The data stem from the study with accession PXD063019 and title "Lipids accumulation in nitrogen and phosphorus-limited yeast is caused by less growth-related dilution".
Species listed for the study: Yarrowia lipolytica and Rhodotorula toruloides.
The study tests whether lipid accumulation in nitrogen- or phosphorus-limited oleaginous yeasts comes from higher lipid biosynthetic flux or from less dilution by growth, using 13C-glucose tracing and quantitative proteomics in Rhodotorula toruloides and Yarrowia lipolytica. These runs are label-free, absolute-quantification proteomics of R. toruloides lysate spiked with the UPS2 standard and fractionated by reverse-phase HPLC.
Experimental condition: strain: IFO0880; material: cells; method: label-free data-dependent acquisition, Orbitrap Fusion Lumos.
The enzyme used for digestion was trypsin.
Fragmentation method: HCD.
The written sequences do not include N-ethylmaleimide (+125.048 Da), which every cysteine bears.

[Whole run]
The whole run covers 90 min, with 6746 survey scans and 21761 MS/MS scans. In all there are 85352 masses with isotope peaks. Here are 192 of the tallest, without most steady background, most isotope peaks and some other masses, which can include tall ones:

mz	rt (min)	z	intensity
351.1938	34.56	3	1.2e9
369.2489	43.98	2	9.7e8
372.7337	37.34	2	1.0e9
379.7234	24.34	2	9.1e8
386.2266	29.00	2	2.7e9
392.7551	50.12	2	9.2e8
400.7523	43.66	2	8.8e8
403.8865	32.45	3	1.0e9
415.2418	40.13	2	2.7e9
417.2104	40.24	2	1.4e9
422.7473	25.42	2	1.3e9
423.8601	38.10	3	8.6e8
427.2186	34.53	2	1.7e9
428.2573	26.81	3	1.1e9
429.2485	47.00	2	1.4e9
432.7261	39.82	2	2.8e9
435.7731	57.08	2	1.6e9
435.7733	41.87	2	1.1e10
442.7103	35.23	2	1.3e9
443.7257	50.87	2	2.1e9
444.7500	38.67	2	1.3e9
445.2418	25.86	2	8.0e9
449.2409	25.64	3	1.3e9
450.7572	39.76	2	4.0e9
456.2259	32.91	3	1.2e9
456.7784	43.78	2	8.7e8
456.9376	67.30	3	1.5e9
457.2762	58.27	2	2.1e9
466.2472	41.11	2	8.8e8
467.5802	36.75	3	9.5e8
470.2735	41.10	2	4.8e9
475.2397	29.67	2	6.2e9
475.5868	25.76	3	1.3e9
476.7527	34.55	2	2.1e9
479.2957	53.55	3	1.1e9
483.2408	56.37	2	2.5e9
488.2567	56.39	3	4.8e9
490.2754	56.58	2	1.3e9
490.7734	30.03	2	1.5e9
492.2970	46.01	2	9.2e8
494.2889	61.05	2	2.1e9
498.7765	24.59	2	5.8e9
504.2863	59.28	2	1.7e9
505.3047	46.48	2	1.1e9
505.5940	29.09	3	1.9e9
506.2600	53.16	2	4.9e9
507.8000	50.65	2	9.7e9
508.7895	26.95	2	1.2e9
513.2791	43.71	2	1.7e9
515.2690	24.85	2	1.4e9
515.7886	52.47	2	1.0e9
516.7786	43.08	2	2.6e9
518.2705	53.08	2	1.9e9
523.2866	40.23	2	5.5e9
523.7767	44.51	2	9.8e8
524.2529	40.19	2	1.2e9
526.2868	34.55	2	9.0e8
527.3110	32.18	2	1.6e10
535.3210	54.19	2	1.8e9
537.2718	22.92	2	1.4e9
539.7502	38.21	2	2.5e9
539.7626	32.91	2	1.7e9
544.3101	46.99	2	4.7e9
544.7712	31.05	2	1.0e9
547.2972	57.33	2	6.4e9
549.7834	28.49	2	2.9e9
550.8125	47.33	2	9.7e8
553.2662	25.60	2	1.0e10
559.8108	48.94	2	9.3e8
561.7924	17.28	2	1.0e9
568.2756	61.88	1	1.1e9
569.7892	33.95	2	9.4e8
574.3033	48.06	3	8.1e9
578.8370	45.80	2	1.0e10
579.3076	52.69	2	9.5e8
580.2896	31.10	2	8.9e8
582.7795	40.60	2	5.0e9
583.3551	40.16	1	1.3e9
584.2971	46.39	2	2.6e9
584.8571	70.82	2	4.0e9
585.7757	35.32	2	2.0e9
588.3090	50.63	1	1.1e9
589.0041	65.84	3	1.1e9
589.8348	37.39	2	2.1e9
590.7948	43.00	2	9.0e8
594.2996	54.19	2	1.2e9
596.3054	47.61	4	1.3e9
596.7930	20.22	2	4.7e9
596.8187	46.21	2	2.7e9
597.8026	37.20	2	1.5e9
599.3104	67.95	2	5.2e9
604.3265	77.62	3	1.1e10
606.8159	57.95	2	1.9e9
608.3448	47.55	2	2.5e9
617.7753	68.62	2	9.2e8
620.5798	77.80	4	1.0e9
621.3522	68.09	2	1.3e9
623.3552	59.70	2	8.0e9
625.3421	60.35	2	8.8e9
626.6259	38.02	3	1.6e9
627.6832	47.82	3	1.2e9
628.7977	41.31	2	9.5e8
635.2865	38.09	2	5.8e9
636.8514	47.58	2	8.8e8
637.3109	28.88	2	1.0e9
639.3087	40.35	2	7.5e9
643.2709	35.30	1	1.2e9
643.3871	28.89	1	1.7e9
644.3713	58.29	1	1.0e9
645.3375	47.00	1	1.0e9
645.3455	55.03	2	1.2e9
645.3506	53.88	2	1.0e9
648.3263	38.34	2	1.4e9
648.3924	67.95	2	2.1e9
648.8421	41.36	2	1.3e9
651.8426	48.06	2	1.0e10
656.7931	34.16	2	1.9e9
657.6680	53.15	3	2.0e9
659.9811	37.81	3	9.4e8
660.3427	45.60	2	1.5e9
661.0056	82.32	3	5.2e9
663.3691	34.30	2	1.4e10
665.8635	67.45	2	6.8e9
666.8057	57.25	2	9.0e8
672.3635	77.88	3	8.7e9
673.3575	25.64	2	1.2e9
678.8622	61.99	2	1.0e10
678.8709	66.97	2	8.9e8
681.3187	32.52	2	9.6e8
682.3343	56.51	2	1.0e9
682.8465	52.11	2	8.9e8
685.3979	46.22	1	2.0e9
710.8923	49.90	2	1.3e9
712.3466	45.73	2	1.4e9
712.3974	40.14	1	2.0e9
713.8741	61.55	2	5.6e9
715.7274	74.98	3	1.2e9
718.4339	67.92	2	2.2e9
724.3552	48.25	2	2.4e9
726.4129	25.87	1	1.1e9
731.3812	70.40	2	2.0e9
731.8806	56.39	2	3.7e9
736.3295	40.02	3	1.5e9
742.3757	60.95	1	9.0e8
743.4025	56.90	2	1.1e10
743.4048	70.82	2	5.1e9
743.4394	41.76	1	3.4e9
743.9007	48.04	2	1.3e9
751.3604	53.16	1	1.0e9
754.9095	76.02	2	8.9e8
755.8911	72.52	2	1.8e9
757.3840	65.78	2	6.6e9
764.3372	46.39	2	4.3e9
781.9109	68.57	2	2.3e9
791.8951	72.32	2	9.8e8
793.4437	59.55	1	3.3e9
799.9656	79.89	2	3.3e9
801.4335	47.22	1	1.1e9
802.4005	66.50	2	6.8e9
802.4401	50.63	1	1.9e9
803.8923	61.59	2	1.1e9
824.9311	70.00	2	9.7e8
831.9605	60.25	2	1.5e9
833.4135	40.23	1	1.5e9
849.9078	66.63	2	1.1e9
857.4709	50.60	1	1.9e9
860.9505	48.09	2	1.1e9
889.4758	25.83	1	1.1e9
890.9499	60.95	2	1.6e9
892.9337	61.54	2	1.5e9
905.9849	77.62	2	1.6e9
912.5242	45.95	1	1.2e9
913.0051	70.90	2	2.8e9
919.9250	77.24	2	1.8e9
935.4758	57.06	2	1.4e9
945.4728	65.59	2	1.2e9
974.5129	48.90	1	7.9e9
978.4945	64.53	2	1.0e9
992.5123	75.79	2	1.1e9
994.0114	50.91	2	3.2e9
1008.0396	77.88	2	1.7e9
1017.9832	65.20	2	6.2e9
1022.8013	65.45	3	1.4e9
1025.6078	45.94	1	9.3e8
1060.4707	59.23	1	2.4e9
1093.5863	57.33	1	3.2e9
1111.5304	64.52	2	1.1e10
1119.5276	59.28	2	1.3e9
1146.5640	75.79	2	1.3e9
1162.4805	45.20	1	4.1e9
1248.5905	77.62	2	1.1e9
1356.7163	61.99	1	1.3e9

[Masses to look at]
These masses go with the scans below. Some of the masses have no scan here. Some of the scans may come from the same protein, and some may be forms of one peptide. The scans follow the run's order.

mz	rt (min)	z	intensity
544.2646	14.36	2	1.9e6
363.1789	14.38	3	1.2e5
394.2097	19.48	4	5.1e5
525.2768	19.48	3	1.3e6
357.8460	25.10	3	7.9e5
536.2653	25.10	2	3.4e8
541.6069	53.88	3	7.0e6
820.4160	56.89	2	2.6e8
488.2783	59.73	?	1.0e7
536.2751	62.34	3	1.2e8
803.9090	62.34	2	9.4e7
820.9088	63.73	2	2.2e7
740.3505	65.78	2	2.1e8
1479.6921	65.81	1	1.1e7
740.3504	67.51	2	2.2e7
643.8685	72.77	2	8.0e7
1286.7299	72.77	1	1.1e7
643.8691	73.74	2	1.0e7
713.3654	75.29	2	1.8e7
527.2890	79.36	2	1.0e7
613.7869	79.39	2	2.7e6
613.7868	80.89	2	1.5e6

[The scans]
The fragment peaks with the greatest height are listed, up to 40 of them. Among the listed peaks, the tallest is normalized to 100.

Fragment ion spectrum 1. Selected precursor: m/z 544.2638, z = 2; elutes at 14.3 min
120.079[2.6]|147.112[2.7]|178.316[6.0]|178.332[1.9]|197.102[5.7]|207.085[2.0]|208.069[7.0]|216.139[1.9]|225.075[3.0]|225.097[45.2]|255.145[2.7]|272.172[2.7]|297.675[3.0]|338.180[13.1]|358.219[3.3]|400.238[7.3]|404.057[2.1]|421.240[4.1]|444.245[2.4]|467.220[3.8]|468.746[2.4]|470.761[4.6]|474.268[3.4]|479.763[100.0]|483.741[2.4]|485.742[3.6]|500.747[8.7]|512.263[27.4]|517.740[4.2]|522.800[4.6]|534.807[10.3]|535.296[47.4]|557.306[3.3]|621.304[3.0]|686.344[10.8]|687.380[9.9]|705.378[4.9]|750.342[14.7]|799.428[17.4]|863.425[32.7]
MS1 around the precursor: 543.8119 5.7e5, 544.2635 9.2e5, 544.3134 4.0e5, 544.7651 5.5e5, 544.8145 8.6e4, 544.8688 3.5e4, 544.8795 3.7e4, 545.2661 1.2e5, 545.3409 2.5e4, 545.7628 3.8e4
Annotation:
- a2, 197.102
- b2-H2O, 207.085
- b2, 225.097
- y2-NH3, 255.145
- y2, 272.172
- b3, 338.180
- b4, 467.220
- y8-CH4SO++, 468.746
- y4, 474.268
- y8++, 500.747
- precursor-CH4SO++, 512.263
- y5-CH4SO, 557.306
- y5, 621.304
- y6-CH4SO, 686.344
- y6, 750.342
- y7-CH4SO, 799.428
- y7, 863.425
Suggested sequence: SHLEM(ox)TTPR
Certainty: 0.99
Next best: nothing close
Source protein: glutamine--tRNA ligase (FGENESH: predicted gene_3.558, A0A0K3CGC5)

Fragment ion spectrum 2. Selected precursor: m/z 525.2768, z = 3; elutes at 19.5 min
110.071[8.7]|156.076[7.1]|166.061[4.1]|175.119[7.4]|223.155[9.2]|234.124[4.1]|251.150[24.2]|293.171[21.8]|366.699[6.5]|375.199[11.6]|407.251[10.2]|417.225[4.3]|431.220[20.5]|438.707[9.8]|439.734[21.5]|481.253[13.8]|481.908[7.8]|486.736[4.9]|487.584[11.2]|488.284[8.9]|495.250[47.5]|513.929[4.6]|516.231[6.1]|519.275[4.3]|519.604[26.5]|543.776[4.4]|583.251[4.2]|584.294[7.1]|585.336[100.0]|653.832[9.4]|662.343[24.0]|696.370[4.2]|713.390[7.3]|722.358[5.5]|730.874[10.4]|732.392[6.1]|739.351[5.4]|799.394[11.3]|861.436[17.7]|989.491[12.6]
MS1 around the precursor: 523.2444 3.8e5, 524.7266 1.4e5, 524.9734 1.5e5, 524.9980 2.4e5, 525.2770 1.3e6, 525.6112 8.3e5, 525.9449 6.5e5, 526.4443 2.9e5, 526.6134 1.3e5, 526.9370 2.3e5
Annotation:
- Imm-H, 110.071
- y1, 175.119
- a2, 223.155
- b2, 251.150
- y5++, 293.171
- b7++, 366.699
- y3, 375.199
- b3, 407.251
- b8++, 431.220
- b9-NH3++, 486.736
- y13+++, 487.584
- y4, 488.284
- b9++, 495.250
- precursor-H2O+++, 519.275
- precursor-NH3+++, 519.604
- b10++, 543.776
- internal PGGNEQ, 583.251
- y11++, 584.294
- y5, 585.336
- y12-NH3++, 653.832
- y12++, 662.343
- y6-NH3, 696.370
- y6, 713.390
- y13-NH3++, 722.358
- y13++, 730.874
- b7, 732.392
- b8, 861.436
- b9, 989.491
Suggested sequence: LHRPGGNEQPIAER
Certainty: 0.99
Next best: nothing close
Source protein: glutamine--tRNA ligase (FGENESH: predicted gene_3.558, A0A0K3CGC5)

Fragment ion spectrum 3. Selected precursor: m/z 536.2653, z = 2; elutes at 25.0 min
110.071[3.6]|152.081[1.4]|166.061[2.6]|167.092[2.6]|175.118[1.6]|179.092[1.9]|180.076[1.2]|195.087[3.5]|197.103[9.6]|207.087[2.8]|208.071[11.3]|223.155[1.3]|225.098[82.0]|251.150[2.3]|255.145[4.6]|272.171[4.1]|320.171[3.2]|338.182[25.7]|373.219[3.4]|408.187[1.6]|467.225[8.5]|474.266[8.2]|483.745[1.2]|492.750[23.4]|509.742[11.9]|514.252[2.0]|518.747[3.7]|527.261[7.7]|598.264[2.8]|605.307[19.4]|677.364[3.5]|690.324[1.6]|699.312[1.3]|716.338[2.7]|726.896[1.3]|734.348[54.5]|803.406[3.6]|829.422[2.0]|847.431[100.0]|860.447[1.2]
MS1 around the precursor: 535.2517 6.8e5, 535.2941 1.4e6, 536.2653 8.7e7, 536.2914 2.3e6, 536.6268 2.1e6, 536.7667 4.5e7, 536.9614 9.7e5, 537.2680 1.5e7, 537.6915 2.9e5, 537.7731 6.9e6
Compared with scan 1, the neutral mass is about 16.00 Da lighter. Recurring here: that scan's b2, b3, b4, y2 and y4. Moved by the same mass, divided by the ion's charge: that scan's y5 to 605.307, y6 to 734.348, y7 to 847.431, y8++ to 492.750.
Annotation:
- Imm-H, 110.071
- y1, 175.118
- a2, 197.103
- b2-H2O, 207.087
- internal HL-CO, 223.155
- b2, 225.098
- internal HL, 251.150
- y2-NH3, 255.145
- y2, 272.171
- b3-H2O, 320.171
- b3, 338.182
- y3, 373.219
- b4, 467.225
- y4, 474.266
- y8-H2O++, 483.745
- y8++, 492.750
- precursor-H2O++, 527.261
- b5, 598.264
- y5, 605.307
- b6, 699.312
- y6-H2O, 716.338
- y6, 734.348
- y7-H2O, 829.422
- y7, 847.431
Suggested sequence: SHLEMTTPR
Certainty: 0.99
Next best: nothing close
Source protein: glutamine--tRNA ligase (FGENESH: predicted gene_3.558, A0A0K3CGC5)

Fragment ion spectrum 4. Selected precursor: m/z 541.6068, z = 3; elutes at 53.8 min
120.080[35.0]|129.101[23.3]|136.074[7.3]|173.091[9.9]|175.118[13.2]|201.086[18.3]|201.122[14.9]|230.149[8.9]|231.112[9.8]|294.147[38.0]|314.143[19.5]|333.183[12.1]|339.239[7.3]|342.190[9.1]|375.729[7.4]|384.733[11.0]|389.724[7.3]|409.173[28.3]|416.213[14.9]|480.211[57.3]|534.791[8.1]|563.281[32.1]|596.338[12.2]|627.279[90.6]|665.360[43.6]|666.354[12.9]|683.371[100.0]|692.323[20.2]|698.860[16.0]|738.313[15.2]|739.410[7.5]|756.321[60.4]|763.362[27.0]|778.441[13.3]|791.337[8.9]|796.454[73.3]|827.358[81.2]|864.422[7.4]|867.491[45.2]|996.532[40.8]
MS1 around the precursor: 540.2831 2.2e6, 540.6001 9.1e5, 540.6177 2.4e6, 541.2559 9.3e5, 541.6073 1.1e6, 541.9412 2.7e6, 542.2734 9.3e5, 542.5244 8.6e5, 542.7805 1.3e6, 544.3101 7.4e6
Annotation:
- Imm-F, 120.080
- y1-H2O, 129.101
- internal AE-CO, 173.091
- internal AE, 201.086
- internal SL, 201.122
- y2-CH4SO, 230.149
- y2, 294.147
- y5++, 314.143
- b6-H2O++, 333.183
- b3, 339.239
- b6++, 342.190
- b7-H2O++, 389.724
- y3, 409.173
- y4-CH4SO, 416.213
- y4, 480.211
- y5-CH4SO, 563.281
- b5, 596.338
- y5, 627.279
- b6-H2O, 665.360
- b6, 683.371
- y6-CH4SO, 692.323
- y6-H2O, 738.313
- y6, 756.321
- y7-CH4SO, 763.362
- b7-H2O, 778.441
- b7, 796.454
- y7, 827.358
- b8, 867.491
- b9, 996.532
Suggested sequence: KPIEQSLAEFADM(ox)K
Certainty: 0.99
Next best: nothing close
Source protein: glutamine--tRNA ligase (FGENESH: predicted gene_3.558, A0A0K3CGC5)

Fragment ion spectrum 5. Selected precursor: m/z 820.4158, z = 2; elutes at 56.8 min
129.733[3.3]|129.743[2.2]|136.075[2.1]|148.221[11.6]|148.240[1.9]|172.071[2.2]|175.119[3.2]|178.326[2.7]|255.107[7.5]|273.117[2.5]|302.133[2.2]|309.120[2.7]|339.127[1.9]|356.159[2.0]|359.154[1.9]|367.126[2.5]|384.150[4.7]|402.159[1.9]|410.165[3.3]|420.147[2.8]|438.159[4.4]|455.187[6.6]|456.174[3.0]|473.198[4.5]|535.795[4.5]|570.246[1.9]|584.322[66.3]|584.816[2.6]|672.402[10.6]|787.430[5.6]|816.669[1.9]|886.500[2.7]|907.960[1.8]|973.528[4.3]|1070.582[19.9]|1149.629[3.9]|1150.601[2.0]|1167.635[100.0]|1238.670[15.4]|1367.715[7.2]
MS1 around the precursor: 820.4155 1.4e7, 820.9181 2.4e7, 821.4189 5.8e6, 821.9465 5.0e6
Annotation:
- b2, 172.071
- y1, 175.119
- b3-H2O, 255.107
- b3, 273.117
- internal TEA, 302.133
- internal GTEA, 359.154
- b4-H2O, 384.150
- b4, 402.159
- b5-H2O, 455.187
- b5-NH3, 456.174
- b5, 473.198
- y10++, 535.795
- b6, 570.246
- y11++, 584.322
- y6, 672.402
- y7, 787.430
- y8, 886.500
- y9, 973.528
- y10, 1070.582
- y11-H2O, 1149.629
- y11-NH3, 1150.601
- y11, 1167.635
- y12, 1238.670
- y13, 1367.715
Suggested sequence: NGTEAPPSVDGLEVVR
Certainty: 0.99
Next best: nothing close
Source protein: glutamine--tRNA ligase (FGENESH: predicted gene_3.558, A0A0K3CGC5)

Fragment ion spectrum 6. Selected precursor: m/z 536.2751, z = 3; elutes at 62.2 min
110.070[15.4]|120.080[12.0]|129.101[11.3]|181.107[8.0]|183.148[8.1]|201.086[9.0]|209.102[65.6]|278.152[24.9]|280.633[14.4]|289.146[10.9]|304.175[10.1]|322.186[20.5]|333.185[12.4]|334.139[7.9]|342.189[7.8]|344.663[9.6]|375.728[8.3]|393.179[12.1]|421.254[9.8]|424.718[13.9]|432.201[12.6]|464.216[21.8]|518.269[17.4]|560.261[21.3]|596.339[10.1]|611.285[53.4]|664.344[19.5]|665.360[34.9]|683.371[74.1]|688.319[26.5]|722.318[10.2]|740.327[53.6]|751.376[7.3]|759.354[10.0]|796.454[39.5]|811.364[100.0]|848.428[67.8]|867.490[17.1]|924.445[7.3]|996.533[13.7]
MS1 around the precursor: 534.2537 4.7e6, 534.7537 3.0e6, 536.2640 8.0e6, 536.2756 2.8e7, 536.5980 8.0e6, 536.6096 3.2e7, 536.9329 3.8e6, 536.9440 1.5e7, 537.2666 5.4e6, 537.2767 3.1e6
Against scan 4, this peptide measures about 16.00 Da lighter. The peaks in common include scan 4's b5, b6, b6++, b7, b8 and b9. Shifted by that mass: scan 4's y2 to 278.152, y3 to 393.179, y4 to 464.216, y5 to 611.285, y6 to 740.327.
Annotation:
- Imm-F, 120.080
- y1-H2O, 129.101
- internal AE, 201.086
- y2, 278.152
- b6-H2O++, 333.185
- internal FAD, 334.139
- b6++, 342.189
- y3, 393.179
- y4, 464.216
- b5, 596.339
- y5, 611.285
- b6-H2O, 665.360
- b6, 683.371
- y6-H2O, 722.318
- y6, 740.327
- b7, 796.454
- y7, 811.364
- b8, 867.490
- y8, 924.445
- b9, 996.533
Suggested sequence: KPIEQSLAEFADMK
Certainty: 0.99
Next best: nothing close
Source protein: glutamine--tRNA ligase (FGENESH: predicted gene_3.558, A0A0K3CGC5)
Likely co-fragmented peptide: HFFQQAPSPSFWK, charge 3, m/z 536.26; its peaks: b3 432.201, b4 560.261, y5 664.344, b5 688.319, y6 751.376, b6 759.354, y7 848.428

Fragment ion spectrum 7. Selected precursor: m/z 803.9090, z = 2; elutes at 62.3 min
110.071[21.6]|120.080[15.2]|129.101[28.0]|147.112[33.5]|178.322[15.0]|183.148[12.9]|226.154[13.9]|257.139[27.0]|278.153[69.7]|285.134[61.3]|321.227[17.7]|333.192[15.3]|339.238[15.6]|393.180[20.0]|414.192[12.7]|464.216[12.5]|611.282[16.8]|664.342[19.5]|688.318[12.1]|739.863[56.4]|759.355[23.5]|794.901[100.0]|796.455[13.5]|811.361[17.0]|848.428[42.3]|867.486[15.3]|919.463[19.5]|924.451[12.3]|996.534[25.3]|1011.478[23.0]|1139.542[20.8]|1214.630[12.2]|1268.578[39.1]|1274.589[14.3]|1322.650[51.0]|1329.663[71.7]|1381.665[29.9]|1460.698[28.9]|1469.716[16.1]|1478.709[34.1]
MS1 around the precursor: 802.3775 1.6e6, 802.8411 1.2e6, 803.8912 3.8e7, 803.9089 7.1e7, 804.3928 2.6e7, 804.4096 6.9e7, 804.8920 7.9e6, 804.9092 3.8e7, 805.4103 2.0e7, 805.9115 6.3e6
The same neutral mass as scan 6, at another charge and at about the same time. Shared peaks include that scan's b8, b9, y2, y3, y4, y5, y7 and y8.
Annotation:
- Imm-F, 120.080
- y1-H2O, 129.101
- y1, 147.112
- b2, 226.154
- y2, 278.153
- b3-H2O, 321.227
- b3, 339.238
- y3, 393.180
- y4, 464.216
- y5, 611.282
- y13++, 739.863
- precursor-H2O++, 794.901
- b7, 796.455
- y7, 811.361
- b8, 867.486
- y8, 924.451
- b9, 996.534
- y9, 1011.478
- y10, 1139.542
- b11, 1214.630
- y11, 1268.578
- b12, 1329.663
- y12, 1381.665
- b13, 1460.698
- y13, 1478.709
Suggested sequence: KPIEQSLAEFADMK
Certainty: 0.99
Next best: nothing close
Source protein: glutamine--tRNA ligase (FGENESH: predicted gene_3.558, A0A0K3CGC5)
Likely co-fragmented peptide: HFFQQAPSPSFWK, charge 2, m/z 803.89; its peaks: b2 285.134, y2 333.192, y5 664.342, b5 688.318, b6 759.355, y7 848.428, y8 919.463, b11 1274.589, y11 1322.650, y12 1469.716

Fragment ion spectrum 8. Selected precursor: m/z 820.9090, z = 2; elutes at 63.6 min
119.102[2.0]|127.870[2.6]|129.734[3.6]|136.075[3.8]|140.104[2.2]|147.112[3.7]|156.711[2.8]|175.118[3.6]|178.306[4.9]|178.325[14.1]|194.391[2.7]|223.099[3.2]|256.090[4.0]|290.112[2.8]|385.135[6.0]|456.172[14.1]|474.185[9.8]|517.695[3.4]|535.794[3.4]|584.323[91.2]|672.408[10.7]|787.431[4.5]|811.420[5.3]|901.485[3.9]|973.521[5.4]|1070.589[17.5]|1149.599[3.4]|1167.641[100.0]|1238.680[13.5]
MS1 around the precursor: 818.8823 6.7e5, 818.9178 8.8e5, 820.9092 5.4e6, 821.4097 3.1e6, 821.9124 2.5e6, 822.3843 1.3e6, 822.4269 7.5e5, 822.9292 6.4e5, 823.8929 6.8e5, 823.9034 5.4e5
Relative to scan 5, the neutral mass is about 0.99 Da heavier. Shared peaks include that scan's y1, y6, y7, y10, y10++, y11, y11++ and y12. Moved by the same mass: that scan's b5 to 474.185.
Annotation:
- y1, 175.118
- b3-H2O, 256.090
- b4-H2O, 385.135
- b5-H2O, 456.172
- b5, 474.185
- y10++, 535.794
- y11++, 584.323
- y6, 672.408
- y7, 787.431
- y10, 1070.589
- y11, 1167.641
- y12, 1238.680
Suggested sequence: N(deam)GTEAPPSVDGLEVVR
Certainty: 0.90
Next best: nothing close
Source protein: glutamine--tRNA ligase (FGENESH: predicted gene_3.558, A0A0K3CGC5)

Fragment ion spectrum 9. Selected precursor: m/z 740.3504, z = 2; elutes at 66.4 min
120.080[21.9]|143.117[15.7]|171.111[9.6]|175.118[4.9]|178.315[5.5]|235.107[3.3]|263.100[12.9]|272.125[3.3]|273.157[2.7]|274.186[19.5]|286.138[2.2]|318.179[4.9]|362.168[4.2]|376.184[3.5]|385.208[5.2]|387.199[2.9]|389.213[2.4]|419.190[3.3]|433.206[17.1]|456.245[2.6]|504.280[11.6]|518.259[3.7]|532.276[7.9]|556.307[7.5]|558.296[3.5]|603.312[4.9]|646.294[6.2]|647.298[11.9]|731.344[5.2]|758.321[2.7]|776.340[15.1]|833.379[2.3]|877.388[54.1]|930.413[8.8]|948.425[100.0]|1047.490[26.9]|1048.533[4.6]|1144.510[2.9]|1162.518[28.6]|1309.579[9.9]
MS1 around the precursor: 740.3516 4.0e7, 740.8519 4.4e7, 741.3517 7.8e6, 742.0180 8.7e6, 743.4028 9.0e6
Annotation:
- Imm-F, 120.080
- a2, 143.117
- b2, 171.111
- y1, 175.118
- internal FD-CO, 235.107
- internal FD, 263.100
- y2, 274.186
- internal DVA, 286.138
- b3, 318.179
- internal FDV, 362.168
- internal LFD, 376.184
- y3, 389.213
- b4, 433.206
- a5, 504.280
- y4, 518.259
- b5, 532.276
- b6, 603.312
- y11-H2O++, 646.294
- y5, 647.298
- precursor-H2O++, 731.344
- y6-H2O, 758.321
- y6, 776.340
- y7, 877.388
- y8-H2O, 930.413
- y8, 948.425
- y9, 1047.490
- y10-H2O, 1144.510
- y10, 1162.518
- y11, 1309.579
Suggested sequence: GLFDVATEEEDVR
Certainty: 0.99
Next best: nothing close
Source protein: 50S ribosomal protein L22 (FGENESH: predicted gene_11.79, A0A0K3CLZ4)

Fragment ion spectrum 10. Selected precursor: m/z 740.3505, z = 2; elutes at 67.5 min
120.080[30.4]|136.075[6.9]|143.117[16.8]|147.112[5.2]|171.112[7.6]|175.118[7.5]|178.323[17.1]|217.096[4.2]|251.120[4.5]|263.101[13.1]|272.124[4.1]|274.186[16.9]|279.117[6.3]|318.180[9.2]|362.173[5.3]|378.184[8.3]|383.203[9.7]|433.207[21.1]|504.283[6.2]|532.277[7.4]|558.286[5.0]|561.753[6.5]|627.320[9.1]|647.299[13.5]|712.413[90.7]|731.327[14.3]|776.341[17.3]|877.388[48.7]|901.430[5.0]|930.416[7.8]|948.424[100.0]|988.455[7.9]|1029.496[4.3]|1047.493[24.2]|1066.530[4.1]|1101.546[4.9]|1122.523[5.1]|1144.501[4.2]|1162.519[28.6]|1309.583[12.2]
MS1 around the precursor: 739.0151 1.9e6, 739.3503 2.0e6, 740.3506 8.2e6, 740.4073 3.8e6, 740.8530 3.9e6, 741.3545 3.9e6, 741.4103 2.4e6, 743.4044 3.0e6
Same precursor as scan 9. The peaks in common include scan 9's y2, y5, y6, y7, y8, y9, y10 and y11.
Annotation:
- Imm-F, 120.080
- a2, 143.117
- b2, 171.112
- y1, 175.118
- internal FD, 263.101
- y2, 274.186
- b3, 318.180
- b4, 433.207
- a5, 504.283
- b5, 532.277
- y5, 647.299
- y6, 776.341
- y7, 877.388
- y8-H2O, 930.416
- y8, 948.424
- y9, 1047.493
- y10-H2O, 1144.501
- y10, 1162.519
- y11, 1309.583
Suggested sequence: GLFDVATEEEDVR
Certainty: 0.99
Next best: nothing close
Source protein: 50S ribosomal protein L22 (FGENESH: predicted gene_11.79, A0A0K3CLZ4)

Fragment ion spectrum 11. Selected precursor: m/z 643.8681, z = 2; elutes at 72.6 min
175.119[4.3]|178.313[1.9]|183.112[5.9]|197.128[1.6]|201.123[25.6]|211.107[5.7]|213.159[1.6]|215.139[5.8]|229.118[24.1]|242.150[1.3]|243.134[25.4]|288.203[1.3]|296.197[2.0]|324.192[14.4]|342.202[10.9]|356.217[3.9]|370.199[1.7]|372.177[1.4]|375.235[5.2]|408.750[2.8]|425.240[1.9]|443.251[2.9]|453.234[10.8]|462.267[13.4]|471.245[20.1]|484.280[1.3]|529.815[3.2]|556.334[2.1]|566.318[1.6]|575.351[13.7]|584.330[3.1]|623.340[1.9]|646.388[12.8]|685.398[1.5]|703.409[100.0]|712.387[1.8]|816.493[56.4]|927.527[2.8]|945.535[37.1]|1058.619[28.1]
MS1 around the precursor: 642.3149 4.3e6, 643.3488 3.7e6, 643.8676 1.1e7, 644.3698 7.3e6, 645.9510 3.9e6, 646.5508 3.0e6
Annotation:
- y1, 175.119
- a2, 201.123
- b2-H2O, 211.107
- internal VL, 213.159
- internal LE-CO, 215.139
- b2, 229.118
- internal IGA, 242.150
- internal LE, 243.134
- y2, 288.203
- b3-H2O, 324.192
- b3, 342.202
- internal LEI, 356.217
- y3, 375.235
- y8++, 408.750
- a4, 443.251
- b4-H2O, 453.234
- y4, 462.267
- b4, 471.245
- y10++, 529.815
- a5, 556.334
- b5-H2O, 566.318
- y5, 575.351
- b5, 584.330
- b6-H2O, 623.340
- y6, 646.388
- y7-H2O, 685.398
- y7, 703.409
- b7, 712.387
- y8, 816.493
- y9-H2O, 927.527
- y9, 945.535
- y10, 1058.619
Suggested sequence: EVLEIGALSSIR
Certainty: 0.99
Next best: nothing close
Source protein: Proteasome 26S subunit (FGENESH: predicted gene_5.108, A0A0K3CDM6)

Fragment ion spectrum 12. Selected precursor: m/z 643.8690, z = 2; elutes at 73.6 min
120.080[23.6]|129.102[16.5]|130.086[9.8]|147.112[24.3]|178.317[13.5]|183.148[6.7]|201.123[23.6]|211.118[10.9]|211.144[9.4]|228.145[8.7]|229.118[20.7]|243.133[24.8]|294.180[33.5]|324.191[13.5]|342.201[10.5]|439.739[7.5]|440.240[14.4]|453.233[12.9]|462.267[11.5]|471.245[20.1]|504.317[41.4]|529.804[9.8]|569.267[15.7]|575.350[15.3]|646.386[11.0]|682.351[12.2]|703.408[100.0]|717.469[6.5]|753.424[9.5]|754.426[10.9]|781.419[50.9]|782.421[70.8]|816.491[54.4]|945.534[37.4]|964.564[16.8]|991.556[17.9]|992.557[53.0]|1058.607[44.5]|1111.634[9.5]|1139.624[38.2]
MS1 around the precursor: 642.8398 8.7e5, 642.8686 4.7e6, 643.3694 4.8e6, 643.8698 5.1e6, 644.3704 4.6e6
Same precursor as scan 11. Shared peaks include scan 11's b3, b4, y4, y5, y6, y7, y8 and y9.
Annotation:
- a2, 201.123
- b2, 229.118
- internal LE, 243.133
- b3-H2O, 324.191
- b3, 342.201
- b4-H2O, 453.233
- y4, 462.267
- b4, 471.245
- y5, 575.350
- y6, 646.386
- y7, 703.408
- y8, 816.491
- y9, 945.534
Suggested sequence: EVLEIGALSSIR
Certainty: 0.99
Next best: nothing close
Source protein: Proteasome 26S subunit (FGENESH: predicted gene_5.108, A0A0K3CDM6)

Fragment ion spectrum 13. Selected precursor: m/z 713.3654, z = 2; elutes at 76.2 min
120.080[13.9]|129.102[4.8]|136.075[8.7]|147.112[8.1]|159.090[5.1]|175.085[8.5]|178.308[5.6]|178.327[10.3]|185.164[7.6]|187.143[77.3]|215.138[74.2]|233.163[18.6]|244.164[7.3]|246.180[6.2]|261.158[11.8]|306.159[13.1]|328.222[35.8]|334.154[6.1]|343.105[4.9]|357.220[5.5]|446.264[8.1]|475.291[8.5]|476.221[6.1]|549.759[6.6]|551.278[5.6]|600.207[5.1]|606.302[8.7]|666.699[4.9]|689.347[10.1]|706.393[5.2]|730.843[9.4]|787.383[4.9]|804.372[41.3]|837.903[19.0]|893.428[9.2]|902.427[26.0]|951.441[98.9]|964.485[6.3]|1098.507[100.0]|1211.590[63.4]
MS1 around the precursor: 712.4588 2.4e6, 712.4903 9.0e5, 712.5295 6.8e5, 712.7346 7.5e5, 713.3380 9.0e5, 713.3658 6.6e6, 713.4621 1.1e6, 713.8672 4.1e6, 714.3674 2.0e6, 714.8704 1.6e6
Annotation:
- Imm-F, 120.080
- y1-H2O, 129.102
- y1, 147.112
- a2, 187.143
- b2, 215.138
- internal LF-CO, 233.163
- y2, 246.180
- internal LF, 261.158
- b3, 328.222
- y4, 446.264
- b4, 475.291
- y8++, 476.221
- y9++, 549.759
- y10++, 606.302
- y6, 689.347
- y7, 804.372
- y8, 951.441
- y9, 1098.507
- y10, 1211.590
Suggested sequence: TLLFFDNEAEVK
Certainty: 0.99
Next best: nothing close
Source protein: Proteasome 26S subunit (FGENESH: predicted gene_5.108, A0A0K3CDM6)

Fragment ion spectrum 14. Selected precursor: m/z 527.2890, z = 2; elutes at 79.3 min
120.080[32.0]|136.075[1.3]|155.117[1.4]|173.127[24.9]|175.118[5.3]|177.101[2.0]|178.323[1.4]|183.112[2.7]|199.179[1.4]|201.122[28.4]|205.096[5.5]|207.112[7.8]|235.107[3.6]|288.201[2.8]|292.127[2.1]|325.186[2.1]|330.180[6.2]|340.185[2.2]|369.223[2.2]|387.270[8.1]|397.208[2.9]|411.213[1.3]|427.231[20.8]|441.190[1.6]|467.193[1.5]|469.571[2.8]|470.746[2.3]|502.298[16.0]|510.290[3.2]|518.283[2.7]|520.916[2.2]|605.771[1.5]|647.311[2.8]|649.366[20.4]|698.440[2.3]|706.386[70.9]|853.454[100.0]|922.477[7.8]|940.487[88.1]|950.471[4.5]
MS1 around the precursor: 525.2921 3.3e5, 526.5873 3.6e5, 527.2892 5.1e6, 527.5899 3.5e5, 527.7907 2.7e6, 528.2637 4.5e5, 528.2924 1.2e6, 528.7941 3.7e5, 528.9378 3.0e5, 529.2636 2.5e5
Annotation:
- Imm-F, 120.080
- a2, 173.127
- y1, 175.118
- internal FG-CO, 177.101
- b2-H2O, 183.112
- b2, 201.122
- internal FG, 205.096
- internal SF-CO, 207.112
- internal SF, 235.107
- y2, 288.201
- internal SFG, 292.127
- y5++, 325.186
- b3-H2O, 330.180
- y3, 387.270
- y7++, 427.231
- internal FGFD, 467.193
- y8++, 470.746
- y4, 502.298
- precursor-H2O++, 518.283
- y5, 649.366
- y6, 706.386
- y7, 853.454
- y8-H2O, 922.477
- y8, 940.487
Suggested sequence: ISFGFDVLR
Certainty: 0.99
Next best: nothing close
Source protein: 50S ribosomal protein L22 (FGENESH: predicted gene_11.79, A0A0K3CLZ4)

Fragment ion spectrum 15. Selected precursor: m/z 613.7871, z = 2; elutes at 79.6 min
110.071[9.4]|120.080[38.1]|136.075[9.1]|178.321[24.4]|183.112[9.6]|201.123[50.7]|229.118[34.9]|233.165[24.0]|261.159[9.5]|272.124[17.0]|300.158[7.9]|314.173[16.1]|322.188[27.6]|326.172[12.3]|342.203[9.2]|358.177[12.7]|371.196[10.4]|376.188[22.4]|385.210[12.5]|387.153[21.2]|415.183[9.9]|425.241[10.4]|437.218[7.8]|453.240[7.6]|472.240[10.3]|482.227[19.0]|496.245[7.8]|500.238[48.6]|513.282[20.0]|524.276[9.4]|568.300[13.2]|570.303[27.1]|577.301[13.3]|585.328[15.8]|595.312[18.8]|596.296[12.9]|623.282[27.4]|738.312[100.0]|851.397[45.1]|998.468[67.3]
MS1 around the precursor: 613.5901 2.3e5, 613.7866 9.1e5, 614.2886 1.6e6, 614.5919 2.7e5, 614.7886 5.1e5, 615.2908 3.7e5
Annotation:
- Imm-F, 120.080
- a2, 201.123
- b2, 229.118
- internal FI-CO, 233.165
- internal FI, 261.159
- internal IDA, 300.158
- y2, 322.188
- b3-H2O, 358.177
- b3, 376.188
- internal IDAD, 415.183
- y3, 437.218
- y5, 623.282
- y6, 738.312
- y7, 851.397
- y8, 998.468
Suggested sequence: EVFIDADDFR
Certainty: 0.99
Next best: nothing close
Source protein: glutamine--tRNA ligase (FGENESH: predicted gene_3.558, A0A0K3CGC5)

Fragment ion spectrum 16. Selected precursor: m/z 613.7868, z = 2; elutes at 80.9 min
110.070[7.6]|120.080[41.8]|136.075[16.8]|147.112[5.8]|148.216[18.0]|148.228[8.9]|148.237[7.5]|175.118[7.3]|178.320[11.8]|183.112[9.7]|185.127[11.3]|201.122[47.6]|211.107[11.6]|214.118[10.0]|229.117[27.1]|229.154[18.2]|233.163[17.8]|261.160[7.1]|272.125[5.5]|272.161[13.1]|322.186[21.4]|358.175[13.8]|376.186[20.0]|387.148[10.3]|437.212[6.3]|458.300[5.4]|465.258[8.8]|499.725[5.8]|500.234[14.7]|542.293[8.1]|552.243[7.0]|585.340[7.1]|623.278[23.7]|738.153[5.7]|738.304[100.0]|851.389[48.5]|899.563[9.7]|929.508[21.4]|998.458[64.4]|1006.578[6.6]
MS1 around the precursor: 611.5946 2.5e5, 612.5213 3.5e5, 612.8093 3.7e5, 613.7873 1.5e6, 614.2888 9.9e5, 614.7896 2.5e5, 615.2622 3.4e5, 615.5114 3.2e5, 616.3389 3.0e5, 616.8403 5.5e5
Same precursor as scan 15. Recurring here: that scan's b2, b3, y2, y3, y5, y6, y7 and y8.
Annotation:
- Imm-F, 120.080
- y1, 175.118
- a2, 201.122
- b2-H2O, 211.107
- b2, 229.117
- internal FI-CO, 233.163
- internal FI, 261.160
- y2, 322.186
- b3-H2O, 358.175
- b3, 376.186
- y3, 437.212
- y8++, 499.725
- y4, 552.243
- y5, 623.278
- y6, 738.304
- y7, 851.389
- y8, 998.458
Suggested sequence: EVFIDADDFR
Certainty: 0.99
Next best: nothing close
Source protein: glutamine--tRNA ligase (FGENESH: predicted gene_3.558, A0A0K3CGC5)

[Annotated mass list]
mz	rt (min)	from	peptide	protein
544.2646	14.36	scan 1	SHLEM(ox)TTPR	glutamine--tRNA ligase (A0A0K3CGC5)
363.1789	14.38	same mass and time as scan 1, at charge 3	SHLEM(ox)TTPR	glutamine--tRNA ligase (A0A0K3CGC5)
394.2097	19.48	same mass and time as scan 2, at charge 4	LHRPGGNEQPIAER	glutamine--tRNA ligase (A0A0K3CGC5)
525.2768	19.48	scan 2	LHRPGGNEQPIAER	glutamine--tRNA ligase (A0A0K3CGC5)
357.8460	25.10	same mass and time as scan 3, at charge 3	SHLEMTTPR	glutamine--tRNA ligase (A0A0K3CGC5)
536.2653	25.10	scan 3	SHLEMTTPR	glutamine--tRNA ligase (A0A0K3CGC5)
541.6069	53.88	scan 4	KPIEQSLAEFADM(ox)K	glutamine--tRNA ligase (A0A0K3CGC5)
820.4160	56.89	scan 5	NGTEAPPSVDGLEVVR	glutamine--tRNA ligase (A0A0K3CGC5)
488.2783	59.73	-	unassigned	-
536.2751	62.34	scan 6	KPIEQSLAEFADMK	glutamine--tRNA ligase (A0A0K3CGC5)
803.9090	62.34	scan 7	KPIEQSLAEFADMK	glutamine--tRNA ligase (A0A0K3CGC5)
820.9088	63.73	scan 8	N(deam)GTEAPPSVDGLEVVR	glutamine--tRNA ligase (A0A0K3CGC5)
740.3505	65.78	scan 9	GLFDVATEEEDVR	50S ribosomal protein L22 (A0A0K3CLZ4)
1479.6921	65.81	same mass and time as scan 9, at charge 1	GLFDVATEEEDVR	50S ribosomal protein L22 (A0A0K3CLZ4)
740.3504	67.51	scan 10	GLFDVATEEEDVR	50S ribosomal protein L22 (A0A0K3CLZ4)
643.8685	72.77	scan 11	EVLEIGALSSIR	Proteasome 26S subunit (A0A0K3CDM6)
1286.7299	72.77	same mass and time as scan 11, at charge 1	EVLEIGALSSIR	Proteasome 26S subunit (A0A0K3CDM6)
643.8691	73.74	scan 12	EVLEIGALSSIR	Proteasome 26S subunit (A0A0K3CDM6)
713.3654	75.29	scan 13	TLLFFDNEAEVK	Proteasome 26S subunit (A0A0K3CDM6)
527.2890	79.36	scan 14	ISFGFDVLR	50S ribosomal protein L22 (A0A0K3CLZ4)
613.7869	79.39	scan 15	EVFIDADDFR	glutamine--tRNA ligase (A0A0K3CGC5)
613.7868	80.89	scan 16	EVFIDADDFR	glutamine--tRNA ligase (A0A0K3CGC5)

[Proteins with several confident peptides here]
- Scans 1, 2, 3, 4, 5, 6, 7, 8, 15 and 16: 5 peptides of glutamine--tRNA ligase (FGENESH: predicted gene_3.558, A0A0K3CGC5). These scans cover residues 232-245, 378-391, 562-570, 614-623 and 766-781 of its 825 residues.
- Scans 9, 10 and 14: 2 peptides of 50S ribosomal protein L22 (FGENESH: predicted gene_11.79, A0A0K3CLZ4). These scans cover residues 42-50 and 88-100 of its 272 residues.
- Scans 11, 12 and 13: 2 peptides of Proteasome 26S subunit (FGENESH: predicted gene_5.108, A0A0K3CDM6). These scans cover residues 61-72 and 215-226 of its 294 residues.